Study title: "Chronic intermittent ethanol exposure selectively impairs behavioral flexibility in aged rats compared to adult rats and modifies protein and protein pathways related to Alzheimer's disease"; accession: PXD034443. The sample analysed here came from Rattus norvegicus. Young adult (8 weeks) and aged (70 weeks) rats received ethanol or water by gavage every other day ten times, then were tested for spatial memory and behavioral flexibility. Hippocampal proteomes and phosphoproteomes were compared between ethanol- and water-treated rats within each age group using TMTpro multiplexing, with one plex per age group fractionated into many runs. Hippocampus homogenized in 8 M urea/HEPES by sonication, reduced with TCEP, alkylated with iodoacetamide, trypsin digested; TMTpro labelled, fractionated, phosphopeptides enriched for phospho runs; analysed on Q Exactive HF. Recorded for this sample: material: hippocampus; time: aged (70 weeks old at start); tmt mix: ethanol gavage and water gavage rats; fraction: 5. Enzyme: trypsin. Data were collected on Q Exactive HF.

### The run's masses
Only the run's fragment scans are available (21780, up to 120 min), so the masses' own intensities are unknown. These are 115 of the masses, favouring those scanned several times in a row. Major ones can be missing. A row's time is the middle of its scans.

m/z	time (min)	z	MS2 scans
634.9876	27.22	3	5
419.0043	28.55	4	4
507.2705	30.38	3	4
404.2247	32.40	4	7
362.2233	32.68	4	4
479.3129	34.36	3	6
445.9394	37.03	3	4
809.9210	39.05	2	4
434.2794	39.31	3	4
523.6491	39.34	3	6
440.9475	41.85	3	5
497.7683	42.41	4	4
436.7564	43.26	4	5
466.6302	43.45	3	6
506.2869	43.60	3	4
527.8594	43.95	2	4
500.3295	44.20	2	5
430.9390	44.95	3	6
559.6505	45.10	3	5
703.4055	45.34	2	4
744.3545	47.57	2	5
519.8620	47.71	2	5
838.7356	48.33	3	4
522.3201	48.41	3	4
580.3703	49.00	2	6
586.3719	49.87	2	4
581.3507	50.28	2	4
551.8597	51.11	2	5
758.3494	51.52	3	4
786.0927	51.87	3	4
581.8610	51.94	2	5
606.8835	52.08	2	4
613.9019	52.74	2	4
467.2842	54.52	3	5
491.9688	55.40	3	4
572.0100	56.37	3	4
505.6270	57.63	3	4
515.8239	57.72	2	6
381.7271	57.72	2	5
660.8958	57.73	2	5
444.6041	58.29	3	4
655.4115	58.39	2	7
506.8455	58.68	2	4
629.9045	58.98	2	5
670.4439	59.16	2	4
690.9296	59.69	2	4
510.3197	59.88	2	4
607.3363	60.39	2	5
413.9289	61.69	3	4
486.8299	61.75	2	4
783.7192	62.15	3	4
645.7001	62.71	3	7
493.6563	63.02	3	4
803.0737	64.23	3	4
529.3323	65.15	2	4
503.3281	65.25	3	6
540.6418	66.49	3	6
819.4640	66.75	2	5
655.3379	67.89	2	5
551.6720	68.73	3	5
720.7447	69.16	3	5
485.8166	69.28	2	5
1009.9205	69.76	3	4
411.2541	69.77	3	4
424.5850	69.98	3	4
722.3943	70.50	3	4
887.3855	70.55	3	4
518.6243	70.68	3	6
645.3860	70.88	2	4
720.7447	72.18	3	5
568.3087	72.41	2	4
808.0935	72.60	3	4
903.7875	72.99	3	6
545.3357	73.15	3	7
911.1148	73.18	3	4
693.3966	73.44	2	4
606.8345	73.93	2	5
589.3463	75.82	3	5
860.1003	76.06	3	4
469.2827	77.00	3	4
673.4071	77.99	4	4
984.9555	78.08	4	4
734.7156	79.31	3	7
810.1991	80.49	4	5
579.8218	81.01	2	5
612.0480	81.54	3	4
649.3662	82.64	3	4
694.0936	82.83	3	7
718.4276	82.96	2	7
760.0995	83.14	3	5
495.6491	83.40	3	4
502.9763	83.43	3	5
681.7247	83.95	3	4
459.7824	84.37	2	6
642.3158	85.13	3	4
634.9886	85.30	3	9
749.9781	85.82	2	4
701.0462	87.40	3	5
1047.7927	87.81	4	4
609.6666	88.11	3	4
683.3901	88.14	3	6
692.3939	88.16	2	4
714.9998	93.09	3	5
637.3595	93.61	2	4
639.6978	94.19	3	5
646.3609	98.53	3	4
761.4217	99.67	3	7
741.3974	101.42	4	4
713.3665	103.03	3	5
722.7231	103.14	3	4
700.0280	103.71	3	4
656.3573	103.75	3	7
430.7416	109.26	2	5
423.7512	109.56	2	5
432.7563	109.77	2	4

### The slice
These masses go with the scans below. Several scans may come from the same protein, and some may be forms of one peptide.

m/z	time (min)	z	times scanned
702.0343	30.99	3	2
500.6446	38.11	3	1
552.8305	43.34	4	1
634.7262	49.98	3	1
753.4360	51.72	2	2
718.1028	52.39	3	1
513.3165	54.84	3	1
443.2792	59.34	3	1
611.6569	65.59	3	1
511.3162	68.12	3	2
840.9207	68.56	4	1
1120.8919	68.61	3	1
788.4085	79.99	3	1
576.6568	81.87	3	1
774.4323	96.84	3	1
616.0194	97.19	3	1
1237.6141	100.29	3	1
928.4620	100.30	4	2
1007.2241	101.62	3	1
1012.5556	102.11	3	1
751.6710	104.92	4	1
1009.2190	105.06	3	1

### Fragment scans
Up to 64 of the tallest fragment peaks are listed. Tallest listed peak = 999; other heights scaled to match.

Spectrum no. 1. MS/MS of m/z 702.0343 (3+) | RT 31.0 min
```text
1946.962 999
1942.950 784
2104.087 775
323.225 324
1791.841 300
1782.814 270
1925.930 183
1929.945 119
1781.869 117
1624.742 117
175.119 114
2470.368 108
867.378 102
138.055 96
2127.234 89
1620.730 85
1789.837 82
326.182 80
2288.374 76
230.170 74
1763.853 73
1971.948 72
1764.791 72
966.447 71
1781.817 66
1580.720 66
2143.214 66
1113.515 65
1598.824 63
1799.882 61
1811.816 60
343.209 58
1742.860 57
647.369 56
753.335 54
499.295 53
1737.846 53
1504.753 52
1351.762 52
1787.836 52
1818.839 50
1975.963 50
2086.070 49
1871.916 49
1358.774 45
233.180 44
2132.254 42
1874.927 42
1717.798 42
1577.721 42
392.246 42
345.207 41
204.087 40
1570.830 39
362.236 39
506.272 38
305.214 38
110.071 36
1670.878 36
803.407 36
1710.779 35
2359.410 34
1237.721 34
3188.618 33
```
Ion assignments: no assignments
Peptide call: no confident match

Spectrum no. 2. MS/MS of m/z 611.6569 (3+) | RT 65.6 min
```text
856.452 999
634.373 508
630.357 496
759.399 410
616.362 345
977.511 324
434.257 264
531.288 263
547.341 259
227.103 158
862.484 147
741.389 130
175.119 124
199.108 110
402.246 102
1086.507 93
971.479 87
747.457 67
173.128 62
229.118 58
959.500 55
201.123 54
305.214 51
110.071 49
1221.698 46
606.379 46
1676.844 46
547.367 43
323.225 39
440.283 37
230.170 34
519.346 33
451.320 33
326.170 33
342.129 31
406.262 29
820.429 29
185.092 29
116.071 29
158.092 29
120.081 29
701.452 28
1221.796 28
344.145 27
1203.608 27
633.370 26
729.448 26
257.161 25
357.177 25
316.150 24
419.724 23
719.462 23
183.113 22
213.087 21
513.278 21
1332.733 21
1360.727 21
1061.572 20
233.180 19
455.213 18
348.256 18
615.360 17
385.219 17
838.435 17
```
Ion assignments:
175.119 → y1 +R
402.246 → y3 +QV
531.288 → y4 +E
630.357 → y5 +V
759.399 → y6 +E
856.452 → y7 +P
971.479 → y8 +D
1086.507 → y9 +D
434.257 → b1 +[+304.2071]-E
547.341 → b2 +L
634.373 → b3 +S
747.457 → b4 +L
862.484 → b5 +D
977.511 → b6 +D
1203.608 → b8 +PE
158.092 → y1-NH3
257.161 → y2-NH3
385.219 → y3-NH3
513.278 → y4-H2O
741.389 → y6-H2O
838.435 → y7-H2O
419.724 → y7-H2O++
616.362 → b3-H2O
729.448 → b4-H2O
959.500 → b6-H2O
406.262 → a1
519.346 → a2
606.379 → a3
719.462 → a4
173.128 → internal LS-CO
183.113 → internal LS-H2O
185.092 → internal DP-CO
199.108 → internal PE-CO
201.123 → internal LS
213.087 → internal DP
227.103 → internal PE
229.118 → internal LD
316.150 → internal SLD
326.170 → internal PEV
342.129 → internal DPE
344.145 → internal LDD
357.177 → internal VEQ
455.213 → internal PEVE
305.214 → intact tag
Peptide call: [+304.2071]-ELSLDDPEVEQVR, probability 99%
Protein: Alanyl-tRNA editing protein Aarsd1 (Aarsd1, Q5XI97)

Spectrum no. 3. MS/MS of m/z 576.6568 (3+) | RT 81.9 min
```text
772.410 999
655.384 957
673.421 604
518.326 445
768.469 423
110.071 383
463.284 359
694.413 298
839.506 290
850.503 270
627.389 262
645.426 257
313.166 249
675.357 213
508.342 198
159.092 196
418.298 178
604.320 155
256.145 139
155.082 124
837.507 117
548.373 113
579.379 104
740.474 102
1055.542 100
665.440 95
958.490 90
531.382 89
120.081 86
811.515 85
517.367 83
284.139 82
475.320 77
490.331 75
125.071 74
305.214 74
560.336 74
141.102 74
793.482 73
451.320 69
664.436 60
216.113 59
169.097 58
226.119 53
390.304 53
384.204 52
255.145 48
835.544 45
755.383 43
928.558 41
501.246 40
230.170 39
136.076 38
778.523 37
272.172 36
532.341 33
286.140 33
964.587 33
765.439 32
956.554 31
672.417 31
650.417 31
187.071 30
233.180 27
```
Ion assignments:
272.172 → y2 +PR
604.320 → y5 +GFQ
675.357 → y6 +A
772.410 → y7 +P
958.490 → y8 +W
1055.542 → y9 +P
463.284 → b2 +[+304.2071]-TG
560.336 → b3 +P
673.421 → b4 +L
956.554 → b6 +PW
255.145 → y2-NH3
755.383 → y7-NH3
532.341 → a3
645.426 → a4
928.558 → a6
226.119 → internal PAG
501.246 → internal PAGFQ
120.081 → F immonium
159.092 → W immonium
305.214 → intact tag
Peptide call: [+304.2071]-TGPLPWPAGFQPR, probability 99%
Protein: Lethal(2) giant larvae protein homolog 1 (Llgl1, Q8K4K5)

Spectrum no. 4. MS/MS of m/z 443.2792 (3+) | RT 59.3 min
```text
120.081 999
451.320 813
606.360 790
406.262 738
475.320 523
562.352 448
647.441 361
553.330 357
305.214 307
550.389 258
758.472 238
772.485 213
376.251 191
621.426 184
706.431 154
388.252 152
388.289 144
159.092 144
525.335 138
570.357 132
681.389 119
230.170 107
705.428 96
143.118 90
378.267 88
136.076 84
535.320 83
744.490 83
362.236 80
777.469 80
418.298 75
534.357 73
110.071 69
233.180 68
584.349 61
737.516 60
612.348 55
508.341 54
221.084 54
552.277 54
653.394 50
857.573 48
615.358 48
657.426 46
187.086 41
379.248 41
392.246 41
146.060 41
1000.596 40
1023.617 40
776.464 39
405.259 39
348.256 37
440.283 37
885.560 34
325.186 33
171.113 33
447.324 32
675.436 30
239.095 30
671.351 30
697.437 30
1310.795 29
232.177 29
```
Ion assignments:
451.320 → y1 +K[+304.2071]
534.357 → y2 +T[-18.0106]
647.441 → y3 +L
376.251 → b1 +[+304.2071]-A
681.389 → b4 +GTF
776.464 → b5-H2O
348.256 → a1
653.394 → a4
120.081 → F immonium
305.214 → intact tag
Peptide call: [+304.2071]-AGTFLT[-18.0106]K[+304.2071], probability 65%
Protein: Laminin subunit alpha 2 (Lama2, A0A8I5ZPP7), if the peptide is right

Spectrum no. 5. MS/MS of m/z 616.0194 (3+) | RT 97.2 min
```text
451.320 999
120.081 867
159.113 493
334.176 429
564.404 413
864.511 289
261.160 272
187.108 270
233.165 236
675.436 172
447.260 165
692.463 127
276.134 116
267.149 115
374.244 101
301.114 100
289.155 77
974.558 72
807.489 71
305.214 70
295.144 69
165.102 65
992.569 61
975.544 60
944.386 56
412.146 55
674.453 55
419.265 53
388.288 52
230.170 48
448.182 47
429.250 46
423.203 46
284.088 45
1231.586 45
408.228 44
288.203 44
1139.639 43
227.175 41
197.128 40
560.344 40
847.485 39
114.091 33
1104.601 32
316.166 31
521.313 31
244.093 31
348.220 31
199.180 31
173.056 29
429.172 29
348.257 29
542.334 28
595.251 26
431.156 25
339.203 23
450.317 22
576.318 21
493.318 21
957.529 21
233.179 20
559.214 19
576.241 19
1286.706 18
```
Ion assignments:
451.320 → y1 +K[+304.2071]
564.404 → y2 +L
692.463 → y3 +Q
807.489 → y4 +D
864.511 → y5 +G
992.569 → y6 +Q
1139.639 → y7 +F
1286.706 → y8 +F
187.108 → b2 +SV
334.176 → b3 +F
447.260 → b4 +I
560.344 → b5 +I
674.453 → y3-H2O
675.436 → y3-NH3
847.485 → y5-NH3
974.558 → y6-H2O
975.544 → y6-NH3
316.166 → b3-H2O
429.250 → b4-H2O
542.334 → b5-H2O
159.113 → a2
419.265 → a4
173.056 → internal GD
199.180 → internal II-CO
227.175 → internal II
233.165 → internal FI-CO
244.093 → internal DQ
261.160 → internal FI
267.149 → internal FF-CO
276.134 → internal FQ
295.144 → internal FF
301.114 → internal QGD
374.244 → internal FII
408.228 → internal IFF
423.203 → internal FFQ
429.172 → internal QGDQ
448.182 → internal FQGD
521.313 → internal FIIF
120.081 → F immonium
305.214 → intact tag
Peptide call: SVFIIFFQGDQLK[+304.2071], probability 99%
Protein: V-type proton ATPase 116 kDa subunit a 1 (Atp6v0a1, P25286)

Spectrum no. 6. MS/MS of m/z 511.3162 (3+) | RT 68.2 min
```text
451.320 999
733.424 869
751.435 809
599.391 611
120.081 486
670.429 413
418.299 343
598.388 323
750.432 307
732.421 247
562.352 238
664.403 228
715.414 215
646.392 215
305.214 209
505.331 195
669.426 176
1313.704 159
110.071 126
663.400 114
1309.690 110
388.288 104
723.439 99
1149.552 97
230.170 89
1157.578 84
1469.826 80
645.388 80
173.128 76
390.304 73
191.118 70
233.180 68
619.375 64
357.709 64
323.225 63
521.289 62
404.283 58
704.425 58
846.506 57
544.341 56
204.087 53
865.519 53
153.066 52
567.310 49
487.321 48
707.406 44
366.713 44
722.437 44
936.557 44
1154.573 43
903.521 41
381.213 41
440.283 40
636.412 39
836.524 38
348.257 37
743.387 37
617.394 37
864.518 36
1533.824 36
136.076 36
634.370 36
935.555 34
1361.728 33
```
Ion assignments:
451.320 → y1 +K[+304.2071]
598.388 → y2 +F
669.426 → y3 +A
418.299 → b1 +[+304.2071]-I
505.331 → b2 +S
562.352 → b3 +G
663.400 → b4 +T
750.432 → b5 +S
487.321 → b2-H2O
544.341 → b3-H2O
645.388 → b4-H2O
732.421 → b5-H2O
390.304 → a1
722.437 → a5
120.081 → F immonium
305.214 → intact tag
Peptide call: [+304.2071]-ISGTSIAFK[+304.2071], probability 99%
Protein: MAP/microtubule affinity-regulating kinase 3 (Mark3, Q8VHF0) (or a close relative)

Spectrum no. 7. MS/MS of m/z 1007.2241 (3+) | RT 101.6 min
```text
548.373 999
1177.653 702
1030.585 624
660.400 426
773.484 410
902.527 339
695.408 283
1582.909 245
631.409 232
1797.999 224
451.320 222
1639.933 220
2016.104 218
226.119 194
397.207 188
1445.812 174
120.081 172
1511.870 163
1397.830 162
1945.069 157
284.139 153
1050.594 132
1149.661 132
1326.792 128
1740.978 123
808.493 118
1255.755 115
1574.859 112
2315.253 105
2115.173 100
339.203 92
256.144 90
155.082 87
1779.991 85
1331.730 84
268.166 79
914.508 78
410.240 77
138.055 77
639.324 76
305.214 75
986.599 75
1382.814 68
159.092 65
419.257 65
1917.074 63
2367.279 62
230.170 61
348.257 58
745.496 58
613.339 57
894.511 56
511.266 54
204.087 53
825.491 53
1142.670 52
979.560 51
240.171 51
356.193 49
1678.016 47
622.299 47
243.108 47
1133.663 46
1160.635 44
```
Ion assignments:
451.320 → y1 +K[+304.2071]
548.373 → y2 +P
695.408 → y3 +M[+15.9949]
808.493 → y4 +I
1050.594 → y6 +NQ
419.257 → b1 +[+304.2071]-N
660.400 → b3 +QL
773.484 → b4 +L
902.527 → b5 +E
1030.585 → b6 +Q
1177.653 → b7 +F
1331.730 → b9 +PG
631.409 → y3-CH4SO
986.599 → y6-CH4SO
1382.814 → y9-CH4SO
1160.635 → b7-NH3
1149.661 → a7
155.082 → internal PG
243.108 → internal NQ
256.144 → internal PW-CO
268.166 → internal PGI
284.139 → internal PW
356.193 → internal LNQ
397.207 → internal PGIE
511.266 → internal PWLN
639.324 → internal PWLNQ
120.081 → F immonium
159.092 → W immonium
305.214 → intact tag
Peptide call: [+304.2071]-NQLLEQFPGIEPWLNQIM[+15.9949]PK[+304.2071], probability 99%
Protein: Malignant T-cell-amplified sequence 1 (Mcts1, Q4G009)

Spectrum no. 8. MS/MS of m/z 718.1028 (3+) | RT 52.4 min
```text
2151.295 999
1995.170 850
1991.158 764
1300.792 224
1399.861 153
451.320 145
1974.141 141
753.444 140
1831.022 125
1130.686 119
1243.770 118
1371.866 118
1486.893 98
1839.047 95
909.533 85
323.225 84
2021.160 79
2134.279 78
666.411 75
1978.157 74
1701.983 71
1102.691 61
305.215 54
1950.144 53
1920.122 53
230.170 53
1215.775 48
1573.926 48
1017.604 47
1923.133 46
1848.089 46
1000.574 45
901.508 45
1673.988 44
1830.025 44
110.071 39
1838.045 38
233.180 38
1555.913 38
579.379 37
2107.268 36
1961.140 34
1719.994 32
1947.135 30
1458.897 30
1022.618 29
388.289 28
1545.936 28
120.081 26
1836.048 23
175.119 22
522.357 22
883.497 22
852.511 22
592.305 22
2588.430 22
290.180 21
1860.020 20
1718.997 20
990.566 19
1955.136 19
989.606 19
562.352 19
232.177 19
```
Ion assignments:
451.320 → y1 +K[+304.2071]
579.379 → y2 +Q
666.411 → y3 +S
753.444 → y4 +S
852.511 → y5 +V
909.533 → y6 +G
1022.618 → y7 +L
1017.604 → b7
1130.686 → b8 +L
1243.770 → b9 +L
1300.792 → b10 +G
1399.861 → b11 +V
1486.893 → b12 +S
1573.926 → b13 +S
1701.983 → b14 +Q
562.352 → y2-NH3
901.508 → b6-NH3
1000.574 → b7-NH3
1555.913 → b13-H2O
989.606 → a7
1102.691 → a8
1215.775 → a9
1371.866 → a11
1458.897 → a12
1545.936 → a13
1673.988 → a14
305.215 → intact tag
Peptide call: [+304.2071]-TTRPTGVLLGVSSQK[+304.2071], probability 99%
Protein: Laminin subunit alpha 2 (Lama2, A0A8I5ZPP7)

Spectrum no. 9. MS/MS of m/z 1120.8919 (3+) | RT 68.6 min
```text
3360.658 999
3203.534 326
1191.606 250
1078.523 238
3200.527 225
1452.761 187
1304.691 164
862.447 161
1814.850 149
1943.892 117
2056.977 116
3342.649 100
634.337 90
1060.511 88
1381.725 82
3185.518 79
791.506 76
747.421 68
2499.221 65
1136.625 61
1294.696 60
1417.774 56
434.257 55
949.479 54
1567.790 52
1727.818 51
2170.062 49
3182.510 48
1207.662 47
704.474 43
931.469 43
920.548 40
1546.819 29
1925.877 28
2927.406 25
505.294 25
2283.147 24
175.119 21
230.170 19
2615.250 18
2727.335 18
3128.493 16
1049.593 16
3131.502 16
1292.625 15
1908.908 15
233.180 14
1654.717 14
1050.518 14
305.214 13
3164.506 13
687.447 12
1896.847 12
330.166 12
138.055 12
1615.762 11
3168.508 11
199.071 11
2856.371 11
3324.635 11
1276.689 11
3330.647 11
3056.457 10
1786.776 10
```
Ion assignments:
175.119 → y1 +R
704.474 → y3 +PK[+304.2071]
791.506 → y4 +S
920.548 → y5 +E
1049.593 → y6 +E
1136.625 → y7 +S
1207.662 → y8 +A
1294.696 → y9 +S
1381.725 → y10 +S
1452.761 → y11 +A
1567.790 → y12 +D
1727.818 → y13 +C[+57.0215]
1814.850 → y14 +S
1943.892 → y15 +E
2056.977 → y16 +I
2170.062 → y17 +I
2283.147 → y18 +L
2499.221 → y20 +SE
2727.335 → y22 +LD
2856.371 → y23 +E
2927.406 → y24 +A
434.257 → b1 +[+304.2071]-E
505.294 → b2 +A
634.337 → b3 +E
747.421 → b4 +L
862.447 → b5 +D
949.479 → b6 +S
1078.523 → b7 +E
1191.606 → b8 +L
1304.691 → b9 +I
1417.774 → b10 +I
1546.819 → b11 +E
1908.908 → b14 +SC[+57.0215]D
687.447 → y3-NH3
1276.689 → y9-H2O
1925.877 → y15-H2O
931.469 → b6-H2O
1060.511 → b7-H2O
3360.658 → prec
330.166 → internal SEL
305.214 → intact tag
Peptide call: [+304.2071]-EAELDSELIIESC[+57.0215]DASSASEESPK[+304.2071]R, probability 99%
Protein: Reticulon-1 (Rtn1, Q64548)

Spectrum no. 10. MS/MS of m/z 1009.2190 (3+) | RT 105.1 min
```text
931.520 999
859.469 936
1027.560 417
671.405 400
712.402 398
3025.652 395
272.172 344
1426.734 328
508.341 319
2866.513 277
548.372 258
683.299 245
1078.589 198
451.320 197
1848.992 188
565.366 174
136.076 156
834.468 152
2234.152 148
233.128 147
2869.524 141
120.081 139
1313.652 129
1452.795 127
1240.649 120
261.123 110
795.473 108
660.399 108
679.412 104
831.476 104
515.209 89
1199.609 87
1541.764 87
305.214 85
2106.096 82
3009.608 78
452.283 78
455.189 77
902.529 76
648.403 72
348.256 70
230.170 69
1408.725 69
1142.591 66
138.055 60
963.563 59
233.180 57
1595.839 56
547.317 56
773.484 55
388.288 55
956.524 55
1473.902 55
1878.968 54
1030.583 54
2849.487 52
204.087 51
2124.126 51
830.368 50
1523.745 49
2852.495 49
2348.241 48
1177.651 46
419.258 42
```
Compared with scan 7, the neutral mass is about 5.98 Da heavier. Shared peaks include that scan's b1, b3, b4, b5, b6, b7, y1 and y2.
Ion assignments:
451.320 → y1 +K[+304.2071]
548.372 → y2 +P
679.412 → y3 +M
1848.992 → y13
2124.126 → y15 +QF
419.258 → b1 +[+304.2071]-N
547.317 → b2 +Q
660.399 → b3 +L
773.484 → b4 +L
902.529 → b5 +E
1030.583 → b6 +Q
1177.651 → b7 +F
1595.839 → b11
1878.968 → b13 +PW
2106.096 → b15 +LN
2234.152 → b16 +Q
2348.241 → y17-H2O
3025.652 → prec
120.081 → F immonium
305.214 → intact tag
Peptide call: [+304.2071]-NQLLEQFPGIEPWLNQIMPK[+304.2071] plus a sodium ion in place of a proton (+21.982 Da), site not determined, probability 90%
Protein: Malignant T-cell-amplified sequence 1 (Mcts1, Q4G009)

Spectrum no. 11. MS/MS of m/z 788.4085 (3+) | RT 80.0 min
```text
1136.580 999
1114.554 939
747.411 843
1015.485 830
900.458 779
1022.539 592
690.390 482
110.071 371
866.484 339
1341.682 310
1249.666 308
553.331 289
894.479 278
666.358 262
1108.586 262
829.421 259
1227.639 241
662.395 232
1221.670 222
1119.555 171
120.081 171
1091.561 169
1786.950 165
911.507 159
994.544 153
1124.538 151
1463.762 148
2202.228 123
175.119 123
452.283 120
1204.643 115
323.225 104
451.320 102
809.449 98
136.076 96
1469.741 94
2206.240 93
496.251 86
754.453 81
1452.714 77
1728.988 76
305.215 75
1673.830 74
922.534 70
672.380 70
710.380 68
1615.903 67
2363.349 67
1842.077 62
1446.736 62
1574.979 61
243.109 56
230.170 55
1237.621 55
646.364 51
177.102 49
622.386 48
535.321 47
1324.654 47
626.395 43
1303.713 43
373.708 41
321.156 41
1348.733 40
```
Ion assignments:
175.119 → y1 +R
496.251 → y4 +GTY
666.358 → y6 +GI
829.421 → y7 +Y
900.458 → y8 +A
1015.485 → y9 +D
1114.554 → y10 +V
1227.639 → y11 +I
1341.682 → y12 +N
1469.741 → y13 +Q
1673.830 → y15 +GF
452.283 → b1 +[+304.2071]-F
553.331 → b2 +T
690.390 → b3 +H
747.411 → b4 +G
894.479 → b5 +F
1022.539 → b6 +Q
1136.580 → b7 +N
1249.666 → b8 +I
1348.733 → b9 +V
1463.762 → b10 +D
321.156 → y2-NH3
1324.654 → y12-NH3
1452.714 → y13-NH3
535.321 → b2-H2O
672.380 → b3-H2O
1119.555 → b7-NH3
1446.736 → b10-NH3
662.395 → a3
866.484 → a5
994.544 → a6
1108.586 → a7
1221.670 → a8
243.109 → internal QN
110.071 → H immonium
120.081 → F immonium
136.076 → Y immonium
305.215 → intact tag
Peptide call: [+304.2071]-FTHGFQNIVDAYGIGTYR, probability 99%
Protein: V-type proton ATPase 116 kDa subunit a 1 (Atp6v0a1, P25286)

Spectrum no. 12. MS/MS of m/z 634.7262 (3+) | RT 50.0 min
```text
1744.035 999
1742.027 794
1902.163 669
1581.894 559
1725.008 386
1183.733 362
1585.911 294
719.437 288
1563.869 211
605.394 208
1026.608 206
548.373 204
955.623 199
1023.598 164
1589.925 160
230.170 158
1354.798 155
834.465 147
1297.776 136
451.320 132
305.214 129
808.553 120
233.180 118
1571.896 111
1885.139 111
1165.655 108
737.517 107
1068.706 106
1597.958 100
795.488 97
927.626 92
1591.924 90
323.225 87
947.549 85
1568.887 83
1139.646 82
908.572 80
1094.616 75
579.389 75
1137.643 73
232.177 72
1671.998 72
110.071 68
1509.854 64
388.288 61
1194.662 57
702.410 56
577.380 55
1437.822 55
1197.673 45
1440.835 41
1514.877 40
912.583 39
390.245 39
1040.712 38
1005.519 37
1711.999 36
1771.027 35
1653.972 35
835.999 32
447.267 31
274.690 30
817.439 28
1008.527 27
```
Ion assignments:
451.320 → y1 +K[+304.2071]
548.373 → y2 +P
274.690 → y2++
605.394 → y3 +G
719.437 → y4 +N
834.465 → y5 +D
947.549 → y6 +L
1094.616 → y7 +F
1165.655 → y8 +A
737.517 → b1 +[+304.2071]-K[+304.2071]
808.553 → b2 +A
955.623 → b3 +F
1068.706 → b4 +L
1183.733 → b5 +D
1297.776 → b6 +N
1354.798 → b7 +G
702.410 → y4-NH3
817.439 → y5-NH3
927.626 → a3
1040.712 → a4
1902.163 → prec
305.214 → intact tag
Peptide call: [+304.2071]-K[+304.2071]AFLDNGPK[+304.2071], probability 99%
Protein: Eukaryotic translation initiation factor 4 gamma 2 (Eif4g2, A0ABZ3NNC4)

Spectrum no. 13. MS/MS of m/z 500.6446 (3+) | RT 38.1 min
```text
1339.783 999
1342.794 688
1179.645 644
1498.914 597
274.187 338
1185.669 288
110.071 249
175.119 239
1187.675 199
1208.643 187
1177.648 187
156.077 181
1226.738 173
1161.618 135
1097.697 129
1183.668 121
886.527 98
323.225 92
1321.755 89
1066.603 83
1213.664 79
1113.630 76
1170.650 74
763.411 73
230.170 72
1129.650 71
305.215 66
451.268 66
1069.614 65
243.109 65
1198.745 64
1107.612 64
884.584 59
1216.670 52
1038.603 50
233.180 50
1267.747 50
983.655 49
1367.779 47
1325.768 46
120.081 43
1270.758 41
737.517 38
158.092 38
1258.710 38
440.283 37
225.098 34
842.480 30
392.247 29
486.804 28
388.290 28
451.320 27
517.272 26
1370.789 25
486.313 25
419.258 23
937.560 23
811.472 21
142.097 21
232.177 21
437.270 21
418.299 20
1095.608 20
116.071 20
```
Ion assignments:
175.119 → y1 +R
274.187 → y2 +V
517.272 → y4 +NE
763.411 → y6 +FV
737.517 → b1 +[+304.2071]-K[+304.2071]
884.584 → b2 +F
983.655 → b3 +V
1097.697 → b4 +N
1226.738 → b5 +E
158.092 → y1-NH3
1198.745 → a5
120.081 → F immonium
305.215 → intact tag
Peptide call: [+304.2071]-K[+304.2071]FVNEVR, probability 99%
Protein: V-type proton ATPase 116 kDa subunit a 1 (Atp6v0a1, P25286)

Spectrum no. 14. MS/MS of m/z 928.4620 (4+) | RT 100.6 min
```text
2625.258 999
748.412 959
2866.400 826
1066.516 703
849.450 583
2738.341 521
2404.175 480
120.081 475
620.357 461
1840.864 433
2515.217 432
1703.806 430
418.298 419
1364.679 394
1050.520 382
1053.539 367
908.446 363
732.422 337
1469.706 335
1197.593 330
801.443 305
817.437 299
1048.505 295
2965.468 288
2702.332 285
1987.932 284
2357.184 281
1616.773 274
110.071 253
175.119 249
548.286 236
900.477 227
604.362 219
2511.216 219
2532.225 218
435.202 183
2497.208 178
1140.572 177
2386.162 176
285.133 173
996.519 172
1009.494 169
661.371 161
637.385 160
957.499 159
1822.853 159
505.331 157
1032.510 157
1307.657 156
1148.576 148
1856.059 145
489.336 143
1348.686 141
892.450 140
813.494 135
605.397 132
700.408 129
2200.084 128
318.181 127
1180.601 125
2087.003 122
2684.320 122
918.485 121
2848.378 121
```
Ion assignments:
175.119 → y1 +R
435.202 → y3 +ME
548.286 → y4 +L
661.371 → y5 +L
849.450 → y7 +TS
996.519 → y8 +F
1053.539 → y9 +G
1140.572 → y10 +S
1197.593 → y11 +G
1469.706 → y15
1616.773 → y16 +F
1703.806 → y17 +S
1840.864 → y18 +H
1987.932 → y19 +F
2087.003 → y20 +V
2200.084 → y21 +L
2404.175 → y23 +GF
2532.225 → y24 +Q
2702.332 → y26 +GL
418.298 → b1 +[+304.2071]-L
505.331 → b2 +S
620.357 → b3 +D
748.412 → b4 +Q
908.446 → b5 +C[+57.0215]
1009.494 → b6 +T
1066.516 → b7 +G
1307.657 → b9 +LQ
1364.679 → b10 +G
1822.853 → y18-H2O
2386.162 → y23-H2O
2515.217 → y24-NH3
2684.320 → y26-H2O
1048.505 → b7-H2O
2497.208 → b21-NH3
285.133 → internal FH
318.181 → internal GFL
110.071 → H immonium
120.081 → F immonium
Peptide call: [+304.2071]-LSDQC[+57.0215]TGLQGFLVFHSFGGGTGSGFTSLLMER, probability 98%
Protein: Tubulin alpha-4A chain (Tuba4a, Q5XIF6)

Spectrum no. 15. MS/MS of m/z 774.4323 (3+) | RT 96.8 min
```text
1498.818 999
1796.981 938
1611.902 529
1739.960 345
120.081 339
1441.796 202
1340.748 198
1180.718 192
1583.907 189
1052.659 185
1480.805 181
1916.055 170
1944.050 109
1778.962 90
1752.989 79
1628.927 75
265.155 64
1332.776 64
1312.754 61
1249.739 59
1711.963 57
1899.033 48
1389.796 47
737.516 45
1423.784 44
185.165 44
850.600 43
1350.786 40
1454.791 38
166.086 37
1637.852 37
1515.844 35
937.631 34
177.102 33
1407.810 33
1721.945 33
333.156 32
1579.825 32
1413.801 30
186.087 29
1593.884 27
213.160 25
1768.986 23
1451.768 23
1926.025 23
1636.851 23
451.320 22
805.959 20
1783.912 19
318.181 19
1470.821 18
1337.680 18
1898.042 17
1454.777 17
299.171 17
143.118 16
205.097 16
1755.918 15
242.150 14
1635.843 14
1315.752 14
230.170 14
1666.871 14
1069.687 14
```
Ion assignments:
166.086 → y1 +F
265.155 → y2 +V
737.516 → b1 +[+304.2071]-K[+304.2071]
850.600 → b2 +L
937.631 → b3 +S
1052.659 → b4 +D
1180.718 → b5 +Q
1340.748 → b6 +C[+57.0215]
1441.796 → b7 +T
1498.818 → b8 +G
1611.902 → b9 +L
1739.960 → b10 +Q
1796.981 → b11 +G
1944.050 → b12 +F
1423.784 → b7-H2O
1480.805 → b8-H2O
1593.884 → b9-H2O
1721.945 → b10-H2O
1778.962 → b11-H2O
1926.025 → b12-H2O
1312.754 → a6
1413.801 → a7
1470.821 → a8
1583.907 → a9
1711.963 → a10
1768.986 → a11
1916.055 → a12
177.102 → internal GF-CO
185.165 → internal LV-CO
186.087 → internal QG
205.097 → internal GF
213.160 → internal LV
242.150 → internal LQ
299.171 → internal GLQ
318.181 → internal GFL
333.156 → internal QGF
120.081 → F immonium
Peptide call: [+304.2071]-K[+304.2071]LSDQC[+57.0215]TGLQGFLVF, probability 99%
Protein: Tubulin alpha-4A chain (Tuba4a, Q5XIF6)

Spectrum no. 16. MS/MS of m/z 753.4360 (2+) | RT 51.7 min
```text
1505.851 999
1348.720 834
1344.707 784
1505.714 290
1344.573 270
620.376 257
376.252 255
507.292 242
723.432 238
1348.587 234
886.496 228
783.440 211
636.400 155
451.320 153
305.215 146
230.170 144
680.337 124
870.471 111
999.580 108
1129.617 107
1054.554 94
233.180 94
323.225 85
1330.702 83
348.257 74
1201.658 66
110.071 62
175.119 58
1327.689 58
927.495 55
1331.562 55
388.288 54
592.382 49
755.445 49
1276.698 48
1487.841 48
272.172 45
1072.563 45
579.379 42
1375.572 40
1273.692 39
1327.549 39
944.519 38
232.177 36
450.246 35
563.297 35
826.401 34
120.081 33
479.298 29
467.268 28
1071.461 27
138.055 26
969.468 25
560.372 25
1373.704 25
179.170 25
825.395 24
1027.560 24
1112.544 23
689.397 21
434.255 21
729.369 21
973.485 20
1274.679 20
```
Ion assignments:
451.320 → y1 +K[+304.2071]
579.379 → y2 +Q
636.400 → y3 +G
723.432 → y4 +S
886.496 → y5 +Y
999.580 → y6 +L
376.252 → b1 +[+304.2071]-A
507.292 → b2 +M
620.376 → b3 +L
783.440 → b4 +Y
870.471 → b5 +S
927.495 → b6 +G
348.257 → a1
479.298 → a2
592.382 → a3
755.445 → a4
305.215 → intact tag
Peptide call: [+304.2071]-AMLYSGQK[+304.2071], probability 99%
Protein: V-type proton ATPase 116 kDa subunit a 1 (Atp6v0a1, P25286)

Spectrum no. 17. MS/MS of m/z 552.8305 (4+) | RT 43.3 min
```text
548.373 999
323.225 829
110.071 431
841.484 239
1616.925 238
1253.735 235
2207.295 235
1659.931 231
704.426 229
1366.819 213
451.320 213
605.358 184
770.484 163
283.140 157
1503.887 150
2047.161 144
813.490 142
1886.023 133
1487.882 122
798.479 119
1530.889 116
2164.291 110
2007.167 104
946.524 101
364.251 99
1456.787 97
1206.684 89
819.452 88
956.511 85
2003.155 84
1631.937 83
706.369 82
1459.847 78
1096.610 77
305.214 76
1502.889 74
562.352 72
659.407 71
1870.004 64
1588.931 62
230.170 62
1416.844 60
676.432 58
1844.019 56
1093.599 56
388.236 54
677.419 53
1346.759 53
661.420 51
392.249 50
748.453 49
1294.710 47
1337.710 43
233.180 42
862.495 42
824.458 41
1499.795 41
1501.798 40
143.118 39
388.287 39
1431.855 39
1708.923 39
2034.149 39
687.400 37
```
Ion assignments: no assignments
Peptide call: none found

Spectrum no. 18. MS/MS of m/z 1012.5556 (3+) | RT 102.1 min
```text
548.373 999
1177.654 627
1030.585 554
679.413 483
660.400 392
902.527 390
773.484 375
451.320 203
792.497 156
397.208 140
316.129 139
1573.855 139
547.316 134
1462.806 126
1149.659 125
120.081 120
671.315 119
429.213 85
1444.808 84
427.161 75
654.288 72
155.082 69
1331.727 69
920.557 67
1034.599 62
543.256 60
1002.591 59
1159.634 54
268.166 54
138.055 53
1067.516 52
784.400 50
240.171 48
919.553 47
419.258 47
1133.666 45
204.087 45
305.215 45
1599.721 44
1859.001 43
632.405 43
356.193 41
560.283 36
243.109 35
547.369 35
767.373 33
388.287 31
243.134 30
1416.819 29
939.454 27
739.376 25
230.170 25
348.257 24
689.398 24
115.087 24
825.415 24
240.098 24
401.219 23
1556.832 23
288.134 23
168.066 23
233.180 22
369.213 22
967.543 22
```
Compared with scan 10, this peptide measures about 10.01 Da heavier. Shared peaks include scan 10's b3, b4, b5, b6, b7, y1, y2 and y3. Shifted by that mass: scan 10's y13 to 1859.001.
Ion assignments:
451.320 → y1 +K[+304.2071]
548.373 → y2 +P
679.413 → y3 +M
792.497 → y4 +I
920.557 → y5 +Q
1034.599 → y6 +N
1462.806 → y9 +PW[+31.9898]L
1859.001 → y13
419.258 → b1 +[+304.2071]-N
547.316 → b2 +Q
660.400 → b3 +L
773.484 → b4 +L
902.527 → b5 +E
1030.585 → b6 +Q
1177.654 → b7 +F
1331.727 → b9 +PG
1444.808 → b10 +I
1573.855 → b11 +E
1159.634 → b7-H2O
1556.832 → b11-NH3
632.405 → a3
1002.591 → a6
1149.659 → a7
1416.819 → a10
155.082 → internal PG
243.109 → internal NQ
243.134 → internal LE
268.166 → internal PGI
288.134 → internal PW[+31.9898]-CO
316.129 → internal PW[+31.9898]
356.193 → internal LNQ
397.208 → internal PGIE
429.213 → internal PW[+31.9898]L
543.256 → internal PW[+31.9898]LN
671.315 → internal PW[+31.9898]LNQ
784.400 → internal PW[+31.9898]LNQI
120.081 → F immonium
305.215 → intact tag
Peptide call: [+304.2071]-NQLLEQFPGIEPW[+31.9898]LNQIMPK[+304.2071], probability 85%
Protein: Malignant T-cell-amplified sequence 1 (Mcts1, Q4G009)

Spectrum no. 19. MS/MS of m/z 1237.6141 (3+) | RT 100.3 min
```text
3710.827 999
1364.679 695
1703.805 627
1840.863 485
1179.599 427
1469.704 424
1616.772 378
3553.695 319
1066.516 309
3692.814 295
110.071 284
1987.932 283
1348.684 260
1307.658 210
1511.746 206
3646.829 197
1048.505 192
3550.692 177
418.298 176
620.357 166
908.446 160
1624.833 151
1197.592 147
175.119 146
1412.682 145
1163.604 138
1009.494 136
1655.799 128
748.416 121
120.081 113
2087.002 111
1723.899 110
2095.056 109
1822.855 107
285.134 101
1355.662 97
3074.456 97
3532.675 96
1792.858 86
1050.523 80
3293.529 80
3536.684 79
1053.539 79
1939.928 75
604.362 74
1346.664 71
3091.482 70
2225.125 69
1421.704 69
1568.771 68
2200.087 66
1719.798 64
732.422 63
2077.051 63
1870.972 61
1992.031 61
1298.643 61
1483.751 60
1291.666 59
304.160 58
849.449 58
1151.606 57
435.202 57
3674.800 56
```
Same neutral mass as scan 14, in a different charge state and at about the same time. Recurring here: that scan's y11, y15, y16, y17, y18, y19, y20 and y21.
Ion assignments:
175.119 → y1 +R
304.160 → y2 +E
435.202 → y3 +M
849.449 → y7
1053.539 → y9 +GF
1197.592 → y11 +GS
1298.643 → y12 +T
1355.662 → y13 +G
1412.682 → y14 +G
1469.704 → y15 +G
1616.772 → y16 +F
1703.805 → y17 +S
1840.863 → y18 +H
1987.932 → y19 +F
2087.002 → y20 +V
2200.087 → y21 +L
3091.482 → y29
3293.529 → y31 +SD
418.298 → b1 +[+304.2071]-L
620.357 → b3 +SD
748.416 → b4 +Q
908.446 → b5 +C[+57.0215]
1009.494 → b6 +T
1066.516 → b7 +G
1179.599 → b8 +L
1307.658 → b9 +Q
1364.679 → b10 +G
1511.746 → b11 +F
1624.833 → b12 +L
1723.899 → b13 +V
1870.972 → b14 +F
2095.056 → b16 +HS
3536.684 → b31
1822.855 → y18-H2O
3074.456 → y29-NH3
1048.505 → b7-H2O
1346.664 → b10-H2O
2077.051 → b16-H2O
1151.606 → a8
1483.751 → a11
3710.827 → prec
285.134 → internal FH
110.071 → H immonium
120.081 → F immonium
Peptide call: [+304.2071]-LSDQC[+57.0215]TGLQGFLVFHSFGGGTGSGFTSLLMER, probability 99%
Protein: Tubulin alpha-4A chain (Tuba4a, Q5XIF6)

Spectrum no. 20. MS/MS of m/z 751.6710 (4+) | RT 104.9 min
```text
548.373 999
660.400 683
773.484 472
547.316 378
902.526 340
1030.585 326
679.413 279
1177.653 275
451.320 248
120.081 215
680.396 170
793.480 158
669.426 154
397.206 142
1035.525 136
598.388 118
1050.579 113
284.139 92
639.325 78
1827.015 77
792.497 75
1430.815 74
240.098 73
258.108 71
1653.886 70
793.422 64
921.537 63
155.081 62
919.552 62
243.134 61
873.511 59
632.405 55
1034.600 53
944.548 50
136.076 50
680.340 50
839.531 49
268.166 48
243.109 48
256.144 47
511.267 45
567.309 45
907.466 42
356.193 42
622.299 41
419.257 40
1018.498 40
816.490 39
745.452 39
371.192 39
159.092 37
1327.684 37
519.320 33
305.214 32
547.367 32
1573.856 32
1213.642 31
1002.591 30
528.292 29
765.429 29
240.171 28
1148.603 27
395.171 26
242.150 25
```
Against scan 7, the neutral mass is about 16.00 Da lighter. The peaks in common include that scan's b1, b3, b4, b5, b6, b7, y1 and y2. Shifted by that mass: scan 7's y3 to 679.413, y4 to 792.497, y6 to 1034.600.
Ion assignments:
451.320 → y1 +K[+304.2071]
548.373 → y2 +P
679.413 → y3 +M
792.497 → y4 +I
1034.600 → y6 +NQ
1430.815 → y9 +PWL
1827.015 → y13
419.257 → b1 +[+304.2071]-N
547.316 → b2 +Q
660.400 → b3 +L
773.484 → b4 +L
902.526 → b5 +E
1030.585 → b6 +Q
1177.653 → b7 +F
1573.856 → b11
1653.886 → b12-NH3
519.320 → a2
632.405 → a3
1002.591 → a6
155.081 → internal PG
240.098 → internal EQ-H2O
242.150 → internal QL
243.109 → internal NQ
243.134 → internal LE
256.144 → internal PW-CO
258.108 → internal EQ
268.166 → internal PGI
284.139 → internal PW
356.193 → internal LNQ
371.192 → internal LEQ
397.206 → internal PGIE
511.267 → internal PWLN
639.325 → internal PWLNQ
680.340 → internal PGIEPW
120.081 → F immonium
159.092 → W immonium
305.214 → intact tag
Peptide call: [+304.2071]-NQLLEQFPGIEPWLNQIMPK[+304.2071], probability 99%
Protein: Malignant T-cell-amplified sequence 1 (Mcts1, Q4G009)

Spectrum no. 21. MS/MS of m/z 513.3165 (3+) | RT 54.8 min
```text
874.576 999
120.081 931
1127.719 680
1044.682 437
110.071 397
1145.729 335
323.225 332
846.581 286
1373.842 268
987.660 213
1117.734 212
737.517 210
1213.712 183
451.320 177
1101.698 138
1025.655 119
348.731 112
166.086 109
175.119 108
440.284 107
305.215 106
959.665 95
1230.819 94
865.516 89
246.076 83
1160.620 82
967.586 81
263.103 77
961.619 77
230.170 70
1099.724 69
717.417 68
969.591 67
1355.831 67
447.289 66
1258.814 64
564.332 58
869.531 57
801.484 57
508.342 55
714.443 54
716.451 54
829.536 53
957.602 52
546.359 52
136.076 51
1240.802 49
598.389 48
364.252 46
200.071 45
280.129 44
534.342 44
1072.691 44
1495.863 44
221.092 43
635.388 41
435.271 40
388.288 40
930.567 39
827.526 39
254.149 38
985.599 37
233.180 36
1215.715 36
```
Ion assignments:
166.086 → y1 +F
280.129 → y2 +N
737.517 → b1 +[+304.2071]-K[+304.2071]
874.576 → b2 +H
987.660 → b3 +L
1044.682 → b4 +G
1145.729 → b5 +T
1258.814 → b6 +L
263.103 → y2-NH3
1127.719 → b5-H2O
1240.802 → b6-H2O
1355.831 → b7-NH3
846.581 → a2
959.665 → a3
1117.734 → a5
1230.819 → a6
110.071 → H immonium
120.081 → F immonium
305.215 → intact tag
Peptide call: [+304.2071]-K[+304.2071]HLGTLNF, probability 99%
Protein: V-type proton ATPase 116 kDa subunit a 1 (Atp6v0a1, P25286)

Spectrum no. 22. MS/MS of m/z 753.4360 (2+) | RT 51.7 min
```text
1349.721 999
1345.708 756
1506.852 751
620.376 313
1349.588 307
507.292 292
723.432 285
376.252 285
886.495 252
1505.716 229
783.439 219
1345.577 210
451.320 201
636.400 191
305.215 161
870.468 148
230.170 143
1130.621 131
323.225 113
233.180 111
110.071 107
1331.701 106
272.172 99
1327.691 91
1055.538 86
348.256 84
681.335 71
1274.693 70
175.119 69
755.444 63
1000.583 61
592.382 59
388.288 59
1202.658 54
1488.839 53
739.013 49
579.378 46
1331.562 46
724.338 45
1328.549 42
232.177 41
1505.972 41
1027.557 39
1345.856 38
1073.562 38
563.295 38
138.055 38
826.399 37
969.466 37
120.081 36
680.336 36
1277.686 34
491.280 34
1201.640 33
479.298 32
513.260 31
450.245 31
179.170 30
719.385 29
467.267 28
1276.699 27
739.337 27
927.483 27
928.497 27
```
The same precursor as scan 16 and at about the same time. Shared peaks include scan 16's b3, b4, b5, y1, y2, y3, y4 and y5.
Ion assignments:
451.320 → y1 +K[+304.2071]
579.378 → y2 +Q
636.400 → y3 +G
723.432 → y4 +S
886.495 → y5 +Y
1130.621 → y7 +ML
376.252 → b1 +[+304.2071]-A
507.292 → b2 +M
620.376 → b3 +L
783.439 → b4 +Y
870.468 → b5 +S
348.256 → a1
479.298 → a2
592.382 → a3
755.444 → a4
305.215 → intact tag
Peptide call: [+304.2071]-AMLYSGQK[+304.2071], probability 99%
Protein: V-type proton ATPase 116 kDa subunit a 1 (Atp6v0a1, P25286)

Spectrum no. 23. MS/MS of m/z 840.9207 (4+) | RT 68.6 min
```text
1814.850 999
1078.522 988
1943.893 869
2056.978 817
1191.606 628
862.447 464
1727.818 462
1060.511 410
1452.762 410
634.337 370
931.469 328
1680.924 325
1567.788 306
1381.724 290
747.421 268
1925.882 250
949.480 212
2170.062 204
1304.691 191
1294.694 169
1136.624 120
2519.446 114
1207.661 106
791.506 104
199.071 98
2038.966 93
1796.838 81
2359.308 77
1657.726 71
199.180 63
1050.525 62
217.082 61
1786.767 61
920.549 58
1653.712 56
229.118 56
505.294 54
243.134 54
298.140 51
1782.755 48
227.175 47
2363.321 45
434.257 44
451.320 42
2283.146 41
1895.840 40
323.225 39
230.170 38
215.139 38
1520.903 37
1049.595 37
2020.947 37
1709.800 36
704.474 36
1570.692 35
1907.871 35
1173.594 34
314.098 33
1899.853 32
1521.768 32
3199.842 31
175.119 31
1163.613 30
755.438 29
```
Same neutral mass as scan 9, in a different charge state and at about the same time. The peaks in common include that scan's y11, y12, y13, y14, y15, y16, y17 and y18.
Ion assignments:
175.119 → y1 +R
704.474 → y3 +PK[+304.2071]
791.506 → y4 +S
920.549 → y5 +E
1049.595 → y6 +E
1136.624 → y7 +S
1207.661 → y8 +A
1294.694 → y9 +S
1381.724 → y10 +S
1452.762 → y11 +A
1567.788 → y12 +D
1727.818 → y13 +C[+57.0215]
1814.850 → y14 +S
1943.893 → y15 +E
2056.978 → y16 +I
2170.062 → y17 +I
2283.146 → y18 +L
434.257 → b1 +[+304.2071]-E
505.294 → b2 +A
634.337 → b3 +E
747.421 → b4 +L
862.447 → b5 +D
949.480 → b6 +S
1078.522 → b7 +E
1191.606 → b8 +L
1304.691 → b9 +I
1709.800 → y13-H2O
1796.838 → y14-H2O
1925.882 → y15-H2O
2038.966 → y16-H2O
931.469 → b6-H2O
1060.511 → b7-H2O
1173.594 → b8-H2O
1050.525 → a7
1163.613 → a8
199.071 → internal SE-H2O
199.180 → internal LI-CO
215.139 → internal EL-CO
217.082 → internal SE
227.175 → internal LI
229.118 → internal LD
243.134 → internal EL
Peptide call: [+304.2071]-EAELDSELIIESC[+57.0215]DASSASEESPK[+304.2071]R, probability 99%
Protein: Reticulon-1 (Rtn1, Q64548)

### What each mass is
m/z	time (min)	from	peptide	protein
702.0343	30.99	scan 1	unassigned	-
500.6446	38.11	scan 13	[+304.2071]-K[+304.2071]FVNEVR	Atp6v0a1
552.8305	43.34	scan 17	unassigned	-
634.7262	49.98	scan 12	[+304.2071]-K[+304.2071]AFLDNGPK[+304.2071]	Eif4g2
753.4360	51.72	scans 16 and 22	[+304.2071]-AMLYSGQK[+304.2071]	Atp6v0a1
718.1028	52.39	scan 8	[+304.2071]-TTRPTGVLLGVSSQK[+304.2071]	Lama2
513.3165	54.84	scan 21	[+304.2071]-K[+304.2071]HLGTLNF	Atp6v0a1
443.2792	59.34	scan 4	[+304.2071]-AGTFLT[-18.0106]K[+304.2071] (uncertain)	Lama2, if the peptide is right
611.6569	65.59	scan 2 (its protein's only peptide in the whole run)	[+304.2071]-ELSLDDPEVEQVR	Aarsd1 (rests on one peptide)
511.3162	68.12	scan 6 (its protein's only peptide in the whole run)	[+304.2071]-ISGTSIAFK[+304.2071]	Mark3 (or a close relative) (rests on one peptide)
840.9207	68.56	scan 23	[+304.2071]-EAELDSELIIESC[+57.0215]DASSASEESPK[+304.2071]R	Rtn1
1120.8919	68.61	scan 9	[+304.2071]-EAELDSELIIESC[+57.0215]DASSASEESPK[+304.2071]R	Rtn1
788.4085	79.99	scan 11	[+304.2071]-FTHGFQNIVDAYGIGTYR	Atp6v0a1
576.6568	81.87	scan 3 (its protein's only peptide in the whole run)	[+304.2071]-TGPLPWPAGFQPR	Llgl1 (rests on one peptide)
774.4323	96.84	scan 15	[+304.2071]-K[+304.2071]LSDQC[+57.0215]TGLQGFLVF	Tuba4a
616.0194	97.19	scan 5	SVFIIFFQGDQLK[+304.2071]	Atp6v0a1
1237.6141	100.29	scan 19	[+304.2071]-LSDQC[+57.0215]TGLQGFLVFHSFGGGTGSGFTSLLMER	Tuba4a
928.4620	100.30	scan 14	[+304.2071]-LSDQC[+57.0215]TGLQGFLVFHSFGGGTGSGFTSLLMER	Tuba4a
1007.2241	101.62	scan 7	[+304.2071]-NQLLEQFPGIEPWLNQIM[+15.9949]PK[+304.2071]	Mcts1
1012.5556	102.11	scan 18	[+304.2071]-NQLLEQFPGIEPW[+31.9898]LNQIMPK[+304.2071]	Mcts1
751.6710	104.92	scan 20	[+304.2071]-NQLLEQFPGIEPWLNQIMPK[+304.2071]	Mcts1
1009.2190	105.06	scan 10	[+304.2071]-NQLLEQFPGIEPWLNQIMPK[+304.2071] plus a sodium ion in place of a proton (+21.982 Da), site not determined	Mcts1

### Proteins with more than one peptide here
- Scans 5, 11, 13, 16, 21 and 22: 5 peptides of V-type proton ATPase 116 kDa subunit a 1 (Atp6v0a1, P25286). These scans cover residues 50-56, 218-230, 370-387, 627-634 and 667-674 of its 838 residues.
- Scans 14, 15 and 19: 2 peptides of Tubulin alpha-4A chain (Tuba4a, Q5XIF6). These scans cover residues 124-156 of its 448 residues.